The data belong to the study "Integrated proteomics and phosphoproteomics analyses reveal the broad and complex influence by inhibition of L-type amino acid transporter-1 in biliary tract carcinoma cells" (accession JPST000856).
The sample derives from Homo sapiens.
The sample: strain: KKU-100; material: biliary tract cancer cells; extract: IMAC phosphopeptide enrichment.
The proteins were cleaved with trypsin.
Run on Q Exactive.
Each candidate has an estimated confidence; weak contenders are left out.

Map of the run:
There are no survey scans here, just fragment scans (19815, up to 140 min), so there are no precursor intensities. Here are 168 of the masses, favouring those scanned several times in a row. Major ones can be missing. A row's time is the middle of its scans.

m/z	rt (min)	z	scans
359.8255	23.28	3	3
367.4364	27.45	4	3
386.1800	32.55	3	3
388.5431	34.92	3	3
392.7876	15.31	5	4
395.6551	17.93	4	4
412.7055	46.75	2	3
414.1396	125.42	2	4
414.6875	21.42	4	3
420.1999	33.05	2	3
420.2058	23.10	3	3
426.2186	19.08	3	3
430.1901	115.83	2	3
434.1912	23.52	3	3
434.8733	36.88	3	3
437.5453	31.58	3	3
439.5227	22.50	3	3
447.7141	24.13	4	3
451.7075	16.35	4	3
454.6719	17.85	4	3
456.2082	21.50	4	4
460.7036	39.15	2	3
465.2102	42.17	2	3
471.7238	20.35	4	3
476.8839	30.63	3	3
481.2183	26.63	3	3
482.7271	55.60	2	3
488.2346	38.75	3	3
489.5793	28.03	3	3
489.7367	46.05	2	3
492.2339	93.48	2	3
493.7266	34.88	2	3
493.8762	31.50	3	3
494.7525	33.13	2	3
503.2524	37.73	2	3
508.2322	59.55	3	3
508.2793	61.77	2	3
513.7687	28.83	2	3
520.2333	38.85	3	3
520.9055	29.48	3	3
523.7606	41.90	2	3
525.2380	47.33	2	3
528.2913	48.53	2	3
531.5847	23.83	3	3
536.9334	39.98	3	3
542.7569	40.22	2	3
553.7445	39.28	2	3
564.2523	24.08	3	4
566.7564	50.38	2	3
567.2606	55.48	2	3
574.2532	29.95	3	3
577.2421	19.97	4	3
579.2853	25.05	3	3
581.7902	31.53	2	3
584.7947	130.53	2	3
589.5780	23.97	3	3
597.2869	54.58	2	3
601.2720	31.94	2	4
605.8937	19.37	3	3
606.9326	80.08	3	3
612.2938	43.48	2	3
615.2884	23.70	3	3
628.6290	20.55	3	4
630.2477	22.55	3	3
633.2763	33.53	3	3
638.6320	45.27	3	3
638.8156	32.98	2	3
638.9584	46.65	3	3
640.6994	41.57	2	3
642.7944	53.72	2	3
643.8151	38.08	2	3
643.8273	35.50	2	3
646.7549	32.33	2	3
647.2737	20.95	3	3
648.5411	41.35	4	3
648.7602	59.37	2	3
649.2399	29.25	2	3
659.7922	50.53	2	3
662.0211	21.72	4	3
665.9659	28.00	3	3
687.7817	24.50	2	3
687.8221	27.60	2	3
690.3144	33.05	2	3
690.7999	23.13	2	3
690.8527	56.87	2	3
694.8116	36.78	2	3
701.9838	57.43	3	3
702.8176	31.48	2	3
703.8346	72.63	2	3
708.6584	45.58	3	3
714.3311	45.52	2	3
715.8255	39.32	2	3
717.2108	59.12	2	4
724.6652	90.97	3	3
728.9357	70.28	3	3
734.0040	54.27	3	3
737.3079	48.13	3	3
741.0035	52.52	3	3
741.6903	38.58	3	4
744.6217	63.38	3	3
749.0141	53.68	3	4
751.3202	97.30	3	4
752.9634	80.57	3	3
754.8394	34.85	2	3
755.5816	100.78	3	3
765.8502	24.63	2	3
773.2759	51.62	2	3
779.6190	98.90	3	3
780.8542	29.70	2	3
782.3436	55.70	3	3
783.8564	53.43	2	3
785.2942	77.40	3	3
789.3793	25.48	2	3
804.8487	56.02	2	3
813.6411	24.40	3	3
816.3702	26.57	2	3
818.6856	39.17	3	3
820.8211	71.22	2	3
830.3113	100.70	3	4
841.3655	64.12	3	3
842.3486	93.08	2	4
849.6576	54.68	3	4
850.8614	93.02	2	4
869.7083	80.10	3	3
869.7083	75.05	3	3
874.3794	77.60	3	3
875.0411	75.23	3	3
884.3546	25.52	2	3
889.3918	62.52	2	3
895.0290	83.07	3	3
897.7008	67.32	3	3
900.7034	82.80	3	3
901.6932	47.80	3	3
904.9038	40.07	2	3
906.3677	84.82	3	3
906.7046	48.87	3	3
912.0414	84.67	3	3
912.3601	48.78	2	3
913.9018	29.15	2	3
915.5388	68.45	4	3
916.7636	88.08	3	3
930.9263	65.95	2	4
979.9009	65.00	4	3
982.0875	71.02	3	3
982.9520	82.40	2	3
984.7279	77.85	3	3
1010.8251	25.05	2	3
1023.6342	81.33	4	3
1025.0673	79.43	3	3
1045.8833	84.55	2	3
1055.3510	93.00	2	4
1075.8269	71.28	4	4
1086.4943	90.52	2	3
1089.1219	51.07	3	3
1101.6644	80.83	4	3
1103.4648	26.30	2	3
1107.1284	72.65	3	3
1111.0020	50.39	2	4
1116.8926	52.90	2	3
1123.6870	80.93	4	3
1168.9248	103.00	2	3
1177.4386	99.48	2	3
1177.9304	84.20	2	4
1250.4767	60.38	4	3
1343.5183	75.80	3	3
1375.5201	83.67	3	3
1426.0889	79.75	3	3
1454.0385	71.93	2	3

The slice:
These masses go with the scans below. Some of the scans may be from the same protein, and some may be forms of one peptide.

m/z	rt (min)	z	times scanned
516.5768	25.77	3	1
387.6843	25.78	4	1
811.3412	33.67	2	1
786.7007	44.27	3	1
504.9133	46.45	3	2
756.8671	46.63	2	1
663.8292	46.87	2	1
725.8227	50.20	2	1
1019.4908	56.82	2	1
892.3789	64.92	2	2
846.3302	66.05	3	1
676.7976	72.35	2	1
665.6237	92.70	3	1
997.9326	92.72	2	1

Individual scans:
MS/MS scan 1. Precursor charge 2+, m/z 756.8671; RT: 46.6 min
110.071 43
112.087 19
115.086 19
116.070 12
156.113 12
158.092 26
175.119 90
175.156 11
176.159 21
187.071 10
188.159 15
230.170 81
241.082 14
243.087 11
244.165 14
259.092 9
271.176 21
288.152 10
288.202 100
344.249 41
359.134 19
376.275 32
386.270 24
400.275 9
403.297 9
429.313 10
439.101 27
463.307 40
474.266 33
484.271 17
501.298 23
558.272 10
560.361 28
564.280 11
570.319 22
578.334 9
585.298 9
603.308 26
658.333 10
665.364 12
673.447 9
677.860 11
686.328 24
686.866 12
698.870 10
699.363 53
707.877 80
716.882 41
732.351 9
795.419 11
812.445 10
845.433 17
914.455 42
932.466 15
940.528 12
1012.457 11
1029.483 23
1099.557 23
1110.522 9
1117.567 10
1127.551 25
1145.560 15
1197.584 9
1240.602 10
Candidate peptides:
1. [TMT6plex]-RDS[Phospho]LEEGELR (99%)
Peak annotations:
175.119	y1
288.202	y2
474.266	y4
603.308	y5
732.351	y6
845.433	y7
386.270	b1
501.298	b2
158.092	y1-NH3
271.176	y2-NH3
585.298	y5-H2O
914.455	y8-H3PO4
1029.483	y9-H3PO4
484.271	b2-NH3
570.319	b3-H3PO4
812.445	b5-H3PO4
1127.551	b8-H3PO4
564.280	b8-H3PO4^2
707.877	precursor-H3PO4^2
187.071	EG internal
241.082	EE-H2O internal
259.092	EE internal
112.087	Imm-R-NH3
230.170	whole tag

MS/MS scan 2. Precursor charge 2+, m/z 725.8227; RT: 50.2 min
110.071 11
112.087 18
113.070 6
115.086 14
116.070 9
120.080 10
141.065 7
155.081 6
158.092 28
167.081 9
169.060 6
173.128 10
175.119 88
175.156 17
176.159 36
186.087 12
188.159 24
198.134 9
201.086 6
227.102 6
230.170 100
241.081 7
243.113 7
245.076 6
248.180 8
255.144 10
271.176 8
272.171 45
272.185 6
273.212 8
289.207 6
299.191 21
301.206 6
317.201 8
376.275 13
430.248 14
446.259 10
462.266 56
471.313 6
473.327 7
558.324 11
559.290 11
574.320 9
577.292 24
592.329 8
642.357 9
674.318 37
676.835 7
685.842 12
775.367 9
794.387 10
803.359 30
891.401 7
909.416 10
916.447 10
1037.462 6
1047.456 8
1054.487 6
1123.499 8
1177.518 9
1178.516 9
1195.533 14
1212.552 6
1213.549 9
Candidate peptides:
1. [TMT6plex]-S[Phospho]FQSDDSSLR (70%)
2. [TMT6plex]-SFQS[Phospho]DDSSLR (25%)
These differ only in where the modification sits.
Peak annotations for the leading candidate:
175.119	y1
462.266	y4
577.292	y5
1054.487	y9
158.092	y1-NH3
271.176	y2-NH3
559.290	y5-H2O
674.318	y6-H2O
1037.462	y9-NH3
446.259	b2-H3PO4
574.320	b3-H3PO4
891.401	b6-H3PO4
676.835	precursor-H3PO4^2
112.087	Imm-R-NH3
120.080	Imm-F
230.170	whole tag

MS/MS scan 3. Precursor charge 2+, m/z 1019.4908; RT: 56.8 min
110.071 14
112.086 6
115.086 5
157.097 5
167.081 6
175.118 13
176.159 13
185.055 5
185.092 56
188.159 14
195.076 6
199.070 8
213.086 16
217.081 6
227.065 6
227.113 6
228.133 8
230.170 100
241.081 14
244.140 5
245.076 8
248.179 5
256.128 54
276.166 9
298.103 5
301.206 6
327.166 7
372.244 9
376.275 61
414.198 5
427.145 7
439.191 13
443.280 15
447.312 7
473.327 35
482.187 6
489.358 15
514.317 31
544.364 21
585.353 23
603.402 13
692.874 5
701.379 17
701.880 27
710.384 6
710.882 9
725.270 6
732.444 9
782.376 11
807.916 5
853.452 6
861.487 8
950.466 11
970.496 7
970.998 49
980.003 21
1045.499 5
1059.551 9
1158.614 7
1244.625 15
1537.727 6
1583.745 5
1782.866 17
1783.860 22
Candidate peptides:
1. [Acetyl]-AAAAPDSRVS[Phospho]EEENLK[TMT6plex] (98%)
Peak annotations:
376.275	y1
489.358	y2
603.402	y3
732.444	y4
861.487	y5
185.092	b2
256.128	b3
327.166	b4
782.376	b8
1059.551	y7-H3PO4
1158.614	y8-H3PO4
701.379	y10-H3PO4^2
167.081	b2-H2O
950.466	b10-H3PO4
157.097	a2
228.133	a3
970.496	precursor-H3PO4^2
112.086	Imm-R-NH3
230.170	whole tag
701.880	y10-H3PO4^2 13C

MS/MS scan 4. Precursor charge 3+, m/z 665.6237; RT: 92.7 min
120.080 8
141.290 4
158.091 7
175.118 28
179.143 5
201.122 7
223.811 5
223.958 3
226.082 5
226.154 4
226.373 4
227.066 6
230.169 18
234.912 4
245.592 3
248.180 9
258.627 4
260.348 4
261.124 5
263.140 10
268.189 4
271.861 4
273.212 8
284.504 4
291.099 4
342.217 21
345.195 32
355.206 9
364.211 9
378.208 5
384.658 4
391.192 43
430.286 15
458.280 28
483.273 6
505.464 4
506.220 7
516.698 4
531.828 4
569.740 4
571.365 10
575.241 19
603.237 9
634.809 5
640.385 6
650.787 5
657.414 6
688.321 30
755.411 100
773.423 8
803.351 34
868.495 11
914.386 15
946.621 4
Candidate peptides:
1. [TMT6plex]-DLLS[Phospho]DLQDIS[Phospho]DSER (99%)
Peak annotations:
175.118	y1
391.192	y3
506.220	y4
345.195	b1
458.280	b2
571.365	b3
158.091	y1-NH3
575.241	y5-H3PO4
688.321	y6-H3PO4
803.351	y7-H3PO4
640.385	b4-H3PO4
755.411	b5-H3PO4
868.495	b6-H3PO4
430.286	a2
230.169	whole tag

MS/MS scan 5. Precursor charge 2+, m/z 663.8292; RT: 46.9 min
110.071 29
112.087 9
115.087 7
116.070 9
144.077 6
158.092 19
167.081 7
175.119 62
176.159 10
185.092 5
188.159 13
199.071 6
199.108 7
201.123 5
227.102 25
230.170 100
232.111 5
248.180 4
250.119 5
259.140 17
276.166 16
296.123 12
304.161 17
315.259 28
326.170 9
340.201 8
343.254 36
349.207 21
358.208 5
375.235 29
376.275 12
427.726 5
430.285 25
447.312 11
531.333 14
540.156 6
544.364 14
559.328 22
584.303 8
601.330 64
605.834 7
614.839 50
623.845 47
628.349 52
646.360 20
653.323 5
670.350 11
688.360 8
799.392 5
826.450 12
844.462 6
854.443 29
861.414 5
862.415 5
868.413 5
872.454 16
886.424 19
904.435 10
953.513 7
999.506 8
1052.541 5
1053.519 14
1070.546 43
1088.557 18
Candidate peptides:
1. [TMT6plex]-ISES[Phospho]PEVTR (99%)
Peak annotations:
175.119	y1
276.166	y2
375.235	y3
601.330	y5
343.254	b1
430.285	b2
559.328	b3
158.092	y1-NH3
259.140	y2-NH3
358.208	y3-NH3
584.303	y5-NH3
670.350	y6-H3PO4
799.392	y7-H3PO4
886.424	y8-H3PO4
628.349	b4-H3PO4
854.443	b6-H3PO4
953.513	b7-H3PO4
315.259	a1
531.333	a3
614.839	precursor-H3PO4^2
199.108	PE-CO internal
201.123	VT internal
227.102	PE internal
326.170	PEV internal
112.087	Imm-R-NH3
230.170	whole tag

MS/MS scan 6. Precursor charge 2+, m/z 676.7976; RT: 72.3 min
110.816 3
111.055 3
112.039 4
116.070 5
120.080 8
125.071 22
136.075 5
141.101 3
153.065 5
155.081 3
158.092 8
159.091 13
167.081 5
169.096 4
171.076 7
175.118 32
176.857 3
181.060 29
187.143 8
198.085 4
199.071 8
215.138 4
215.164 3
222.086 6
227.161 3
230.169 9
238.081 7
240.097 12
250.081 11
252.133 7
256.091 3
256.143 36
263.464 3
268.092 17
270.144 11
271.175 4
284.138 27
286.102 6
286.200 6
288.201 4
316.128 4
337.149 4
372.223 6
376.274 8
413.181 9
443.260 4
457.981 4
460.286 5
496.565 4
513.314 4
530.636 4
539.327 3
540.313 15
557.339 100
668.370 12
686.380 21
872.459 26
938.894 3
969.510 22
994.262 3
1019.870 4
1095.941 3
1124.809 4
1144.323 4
Candidate peptides:
1. [Acetyl]-SSS[Phospho]PWEPATLR (50%)
2. [Acetyl]-SS[Phospho]SPWEPATLR (30%)
3. [Acetyl]-S[Phospho]SSPWEPATLR (20%)
These differ only in where the modification sits.
Peak annotations for the leading candidate:
175.118	y1
288.201	y2
460.286	y4
557.339	y5
686.380	y6
872.459	y7
969.510	y8
158.092	y1-NH3
271.175	y2-NH3
372.223	y3-NH3
443.260	y4-NH3
539.327	y5-H2O
540.313	y5-NH3
668.370	y6-H2O
199.071	b2-H2O
286.102	b3-H3PO4
141.101	PA-CO internal
169.096	PA internal
187.143	TL-CO internal
215.138	TL internal
252.133	PAT-H2O internal
256.143	PW-CO internal
270.144	PAT internal
284.138	PW internal
316.128	WE internal
413.181	PWE internal
159.091	Imm-W

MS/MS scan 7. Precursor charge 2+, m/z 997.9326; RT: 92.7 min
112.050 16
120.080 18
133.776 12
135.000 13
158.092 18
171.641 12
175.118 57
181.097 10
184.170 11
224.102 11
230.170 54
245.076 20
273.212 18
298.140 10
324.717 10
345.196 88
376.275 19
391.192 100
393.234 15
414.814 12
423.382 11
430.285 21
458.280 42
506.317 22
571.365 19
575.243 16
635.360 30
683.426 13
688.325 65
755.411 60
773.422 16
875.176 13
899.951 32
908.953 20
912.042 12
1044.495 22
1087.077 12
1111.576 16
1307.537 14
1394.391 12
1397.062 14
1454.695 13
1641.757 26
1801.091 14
The same neutral mass as scan 4, at another charge and at about the same time. Recurring here: scan 4's b1, b2, b3, y1 and y3.
Candidate peptides:
1. [TMT6plex]-DLLS[Phospho]DLQDIS[Phospho]DSER (99%)
Peak annotations:
175.118	y1
391.192	y3
345.196	b1
458.280	b2
571.365	b3
158.092	y1-NH3
575.243	y5-H3PO4
688.325	y6-H3PO4
1044.495	y9-H3PO4
755.411	b5-H3PO4
1111.576	b8-H3PO4
430.285	a2
230.170	whole tag

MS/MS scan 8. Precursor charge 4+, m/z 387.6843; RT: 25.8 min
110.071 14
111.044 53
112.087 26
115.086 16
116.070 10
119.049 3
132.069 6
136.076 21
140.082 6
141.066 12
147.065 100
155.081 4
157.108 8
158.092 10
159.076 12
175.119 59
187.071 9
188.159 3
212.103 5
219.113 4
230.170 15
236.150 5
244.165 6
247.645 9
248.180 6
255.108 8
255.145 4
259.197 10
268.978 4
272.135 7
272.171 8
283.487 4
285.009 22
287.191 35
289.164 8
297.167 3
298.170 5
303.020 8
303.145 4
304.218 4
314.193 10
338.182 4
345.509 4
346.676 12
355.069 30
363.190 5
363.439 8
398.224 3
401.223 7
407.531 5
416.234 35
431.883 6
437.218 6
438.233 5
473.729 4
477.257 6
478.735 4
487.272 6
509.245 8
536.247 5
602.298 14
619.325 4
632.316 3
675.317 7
Candidate peptides:
1. [TMT6plex]-GEADRDT[Phospho]YRR (99%)
Peak annotations:
175.119	y1
247.645	y3^2
287.191	b1
416.234	b2
487.272	b3
602.298	b4
437.218	b6^2
157.108	y1-H2O
158.092	y1-NH3
314.193	y2-NH3
477.257	y3-NH3
289.164	y4-H3PO4^2
346.676	y5-H3PO4^2
398.224	b2-H2O
478.735	b7-H3PO4^2
259.197	a1
363.190	precursor-H3PO4^4
112.087	Imm-R-NH3
136.076	Imm-Y
230.170	whole tag
363.439	precursor-H3PO4^4 13C

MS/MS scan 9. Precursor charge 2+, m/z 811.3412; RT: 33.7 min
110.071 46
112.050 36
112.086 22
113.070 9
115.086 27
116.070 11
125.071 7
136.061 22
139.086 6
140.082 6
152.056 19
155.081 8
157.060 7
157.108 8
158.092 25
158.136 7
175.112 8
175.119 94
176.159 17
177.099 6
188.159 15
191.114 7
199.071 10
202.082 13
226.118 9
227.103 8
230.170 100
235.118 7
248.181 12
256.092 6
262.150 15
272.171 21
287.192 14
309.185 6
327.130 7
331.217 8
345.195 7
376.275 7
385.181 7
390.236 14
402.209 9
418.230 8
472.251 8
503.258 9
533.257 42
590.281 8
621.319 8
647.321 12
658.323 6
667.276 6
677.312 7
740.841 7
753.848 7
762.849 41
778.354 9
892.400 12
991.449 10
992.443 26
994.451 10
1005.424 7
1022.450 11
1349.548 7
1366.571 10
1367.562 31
Candidate peptides:
1. [TMT6plex]-GMDGSTNETAS[Phospho]SR (75%)
2. [TMT6plex]-GMDGSTNET[Phospho]ASSR (15%)
3. [TMT6plex]-GMDGSTNETASS[Phospho]R (10%)
These differ only in where the modification sits.
Peak annotations for the leading candidate:
175.119	y1
262.150	y2
287.192	b1
418.230	b2
533.257	b3
590.281	b4
677.312	b5
778.354	b6
892.400	b7
157.108	y1-H2O
158.092	y1-NH3
402.209	y4-H3PO4
503.258	y5-H3PO4
991.449	y10-H3PO4
390.236	a2
112.086	Imm-R-NH3
230.170	whole tag

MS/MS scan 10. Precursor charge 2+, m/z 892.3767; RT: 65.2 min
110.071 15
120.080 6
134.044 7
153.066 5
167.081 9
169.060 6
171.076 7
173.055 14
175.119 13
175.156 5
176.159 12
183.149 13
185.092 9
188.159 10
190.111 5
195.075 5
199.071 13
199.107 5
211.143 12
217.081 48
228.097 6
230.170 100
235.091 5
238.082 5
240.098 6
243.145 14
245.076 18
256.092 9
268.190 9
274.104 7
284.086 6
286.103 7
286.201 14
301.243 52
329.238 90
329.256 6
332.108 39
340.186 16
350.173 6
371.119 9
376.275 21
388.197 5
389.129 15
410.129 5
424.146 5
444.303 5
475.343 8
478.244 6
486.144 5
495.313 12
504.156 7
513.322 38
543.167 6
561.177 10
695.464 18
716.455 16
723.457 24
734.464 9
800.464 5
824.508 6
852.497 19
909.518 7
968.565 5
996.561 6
Candidate peptides:
1. [TMT6plex]-VPSPLEGSEGDGDT[Phospho]D (95%)
Peak annotations:
134.044	y1
329.238	b1
513.322	b3
723.457	b5
852.497	b6
909.518	b7
996.561	b8
217.081	y2-H3PO4
332.108	y3-H3PO4
389.129	y4-H3PO4
504.156	y5-H3PO4
561.177	y6-H3PO4
495.313	b3-H2O
301.243	a1
695.464	a5
824.508	a6
968.565	a8
167.081	PS-H2O internal
173.055	GD internal
183.149	PL-CO internal
185.092	PS internal
211.143	PL internal
256.092	EGS-H2O internal
274.104	EGS internal
340.186	PLE internal
230.170	whole tag

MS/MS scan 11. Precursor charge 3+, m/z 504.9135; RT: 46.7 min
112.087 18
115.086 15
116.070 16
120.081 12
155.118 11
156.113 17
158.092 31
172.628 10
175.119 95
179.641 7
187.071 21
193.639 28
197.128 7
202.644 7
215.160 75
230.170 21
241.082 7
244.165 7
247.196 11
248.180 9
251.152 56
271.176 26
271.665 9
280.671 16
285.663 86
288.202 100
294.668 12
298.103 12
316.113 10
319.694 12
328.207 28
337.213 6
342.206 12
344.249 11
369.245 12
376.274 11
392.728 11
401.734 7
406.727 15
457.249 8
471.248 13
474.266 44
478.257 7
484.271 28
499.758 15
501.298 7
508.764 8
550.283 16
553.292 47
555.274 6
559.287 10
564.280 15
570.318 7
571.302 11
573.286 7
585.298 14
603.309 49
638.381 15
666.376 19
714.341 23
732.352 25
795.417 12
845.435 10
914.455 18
The same neutral mass as scan 1, in a different charge state and at about the same time. The peaks in common include scan 1's b2, y1, y2, y4, y5, y6 and y7.
Candidate peptides:
1. [TMT6plex]-RDS[Phospho]LEEGELR (99%)
Peak annotations:
175.119	y1
288.202	y2
474.266	y4
603.309	y5
732.352	y6
845.435	y7
193.639	b1^2
501.298	b2
251.152	b2^2
158.092	y1-NH3
271.176	y2-NH3
585.298	y5-H2O
714.341	y6-H2O
914.455	y8-H3PO4
484.271	b2-NH3
570.318	b3-H3PO4
285.663	b3-H3PO4^2
342.206	b4-H3PO4^2
406.727	b5-H3PO4^2
471.248	b6-H3PO4^2
499.758	b7-H3PO4^2
564.280	b8-H3PO4^2
187.071	EG internal
298.103	EEG-H2O internal
316.113	EEG internal
112.087	Imm-R-NH3
230.170	whole tag

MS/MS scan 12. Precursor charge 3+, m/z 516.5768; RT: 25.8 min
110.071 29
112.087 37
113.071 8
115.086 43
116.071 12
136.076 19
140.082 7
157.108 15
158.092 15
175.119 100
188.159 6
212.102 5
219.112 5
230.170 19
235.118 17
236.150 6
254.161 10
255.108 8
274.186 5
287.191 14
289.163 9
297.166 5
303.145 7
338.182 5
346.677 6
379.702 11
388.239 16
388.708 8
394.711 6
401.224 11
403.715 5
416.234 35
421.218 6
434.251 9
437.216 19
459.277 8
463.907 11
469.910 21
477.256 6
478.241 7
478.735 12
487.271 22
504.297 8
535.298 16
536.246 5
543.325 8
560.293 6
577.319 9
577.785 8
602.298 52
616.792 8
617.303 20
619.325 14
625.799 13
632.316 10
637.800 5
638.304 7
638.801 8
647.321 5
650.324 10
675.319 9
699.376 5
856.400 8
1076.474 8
The same neutral mass as scan 8, at another charge and at about the same time. Recurring here: scan 8's b1, b2, b3, b4, b6^2 and y1.
Candidate peptides:
1. [TMT6plex]-GEADRDT[Phospho]YRR (99%)
Peak annotations:
175.119	y1
287.191	b1
416.234	b2
487.271	b3
602.298	b4
379.702	b5^2
437.216	b6^2
157.108	y1-H2O
158.092	y1-NH3
477.256	y3-NH3
577.319	y4-H3PO4
289.163	y4-H3PO4^2
346.677	y5-H3PO4^2
856.400	b6-NH3
478.735	b7-H3PO4^2
388.239	a2
459.277	a3
112.087	Imm-R-NH3
136.076	Imm-Y
230.170	whole tag

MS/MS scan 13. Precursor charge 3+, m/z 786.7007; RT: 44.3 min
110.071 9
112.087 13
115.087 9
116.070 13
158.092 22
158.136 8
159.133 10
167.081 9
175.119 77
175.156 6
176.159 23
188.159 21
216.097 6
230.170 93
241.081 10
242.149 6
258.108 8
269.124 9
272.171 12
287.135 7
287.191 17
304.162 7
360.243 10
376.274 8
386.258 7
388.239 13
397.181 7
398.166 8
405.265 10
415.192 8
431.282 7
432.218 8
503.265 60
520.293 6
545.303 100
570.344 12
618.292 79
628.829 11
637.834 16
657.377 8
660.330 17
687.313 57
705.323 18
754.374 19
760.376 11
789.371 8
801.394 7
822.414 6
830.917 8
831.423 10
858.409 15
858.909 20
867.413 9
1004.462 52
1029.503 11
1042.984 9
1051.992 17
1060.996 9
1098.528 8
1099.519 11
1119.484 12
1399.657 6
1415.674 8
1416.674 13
Candidate peptides:
1. [TMT6plex]-GTDDS[Phospho]PK[TMT6plex]DSQEDLQER (99%)
Peak annotations:
175.119	y1
304.162	y2
432.218	y3
545.303	y4
660.330	y5
789.371	y6
1004.462	y8
1119.484	y9
287.191	b1
388.239	b2
503.265	b3
618.292	b4
158.092	y1-NH3
287.135	y2-NH3
415.192	y3-NH3
687.313	b5-H3PO4
628.829	b8-H3PO4^2
858.409	b12-H3PO4^2
360.243	a2
216.097	SQ internal
242.149	LQ internal
258.108	QE internal
570.344	PK[TMT6plex]D internal
657.377	PK[TMT6plex]DS internal
112.087	Imm-R-NH3
230.170	whole tag
858.909	b12-H3PO4^2 13C

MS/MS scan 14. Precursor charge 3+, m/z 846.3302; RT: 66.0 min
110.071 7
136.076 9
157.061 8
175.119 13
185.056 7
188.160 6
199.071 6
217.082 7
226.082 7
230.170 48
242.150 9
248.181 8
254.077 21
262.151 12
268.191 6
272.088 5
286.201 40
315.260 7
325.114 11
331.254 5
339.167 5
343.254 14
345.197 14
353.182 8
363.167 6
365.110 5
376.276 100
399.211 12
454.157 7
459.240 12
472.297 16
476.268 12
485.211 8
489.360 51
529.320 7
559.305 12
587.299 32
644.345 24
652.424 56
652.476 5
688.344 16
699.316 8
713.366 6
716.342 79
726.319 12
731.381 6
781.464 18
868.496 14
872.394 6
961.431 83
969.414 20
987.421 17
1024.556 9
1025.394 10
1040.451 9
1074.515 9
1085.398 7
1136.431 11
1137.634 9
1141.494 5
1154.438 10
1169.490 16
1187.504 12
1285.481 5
Candidate peptides:
1. [TMT6plex]-LEGDSDDLLEDS[Phospho]DS[Phospho]EEHSR (99%)
Peak annotations:
175.119	y1
262.151	y2
399.211	y3
343.254	b1
472.297	b2
529.320	b3
644.345	b4
731.381	b5
961.431	b7
1074.515	b8
726.319	y6-H3PO4
713.366	b5-H2O
315.260	a1
110.071	Imm-H
230.170	whole tag

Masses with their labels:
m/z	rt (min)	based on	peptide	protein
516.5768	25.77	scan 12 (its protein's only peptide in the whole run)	[TMT6plex]-GEADRDT[Phospho]YRR	RPS10 (rests on one peptide)
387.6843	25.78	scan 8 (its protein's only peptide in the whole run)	[TMT6plex]-GEADRDT[Phospho]YRR	RPS10 (rests on one peptide)
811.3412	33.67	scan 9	[TMT6plex]-GMDGSTNETAS[Phospho]SR (site uncertain)	RRP15
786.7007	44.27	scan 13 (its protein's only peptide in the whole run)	[TMT6plex]-GTDDS[Phospho]PK[TMT6plex]DSQEDLQER	TCEAL3 (or a close relative) (rests on one peptide)
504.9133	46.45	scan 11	[TMT6plex]-RDS[Phospho]LEEGELR	CDK11B (or a close relative)
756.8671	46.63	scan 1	[TMT6plex]-RDS[Phospho]LEEGELR	CDK11B (or a close relative)
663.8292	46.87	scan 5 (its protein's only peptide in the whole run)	[TMT6plex]-ISES[Phospho]PEVTR	PLEKHA4 (rests on one peptide)
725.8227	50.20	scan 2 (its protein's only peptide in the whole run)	[TMT6plex]-S[Phospho]FQSDDSSLR (site uncertain)	MIS18BP1 (rests on one peptide)
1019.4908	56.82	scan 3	[Acetyl]-AAAAPDSRVS[Phospho]EEENLK[TMT6plex]	RRP15
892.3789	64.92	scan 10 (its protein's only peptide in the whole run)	[TMT6plex]-VPSPLEGSEGDGDT[Phospho]D	PUS1 (rests on one peptide)
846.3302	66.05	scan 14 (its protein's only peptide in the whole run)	[TMT6plex]-LEGDSDDLLEDS[Phospho]DS[Phospho]EEHSR	BIRC6 (rests on one peptide)
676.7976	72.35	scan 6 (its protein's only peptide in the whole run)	[Acetyl]-SSS[Phospho]PWEPATLR (site uncertain)	SCP2 (rests on one peptide)
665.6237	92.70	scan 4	[TMT6plex]-DLLS[Phospho]DLQDIS[Phospho]DSER	CDK11B (or a close relative)
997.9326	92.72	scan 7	[TMT6plex]-DLLS[Phospho]DLQDIS[Phospho]DSER	CDK11B (or a close relative)

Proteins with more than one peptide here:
- Scans 1, 4, 7 and 11: 2 peptides of Cyclin-dependent kinase 11B (CDK11B, P21127). These scans cover residues 45-54 and 274-287 of its 795 residues. Each could also come from a close relative.
- Scans 3 and 9: 2 peptides of RRP15-like protein (RRP15, Q9Y3B9). These scans cover residues 2-17 and 216-228 of its 282 residues.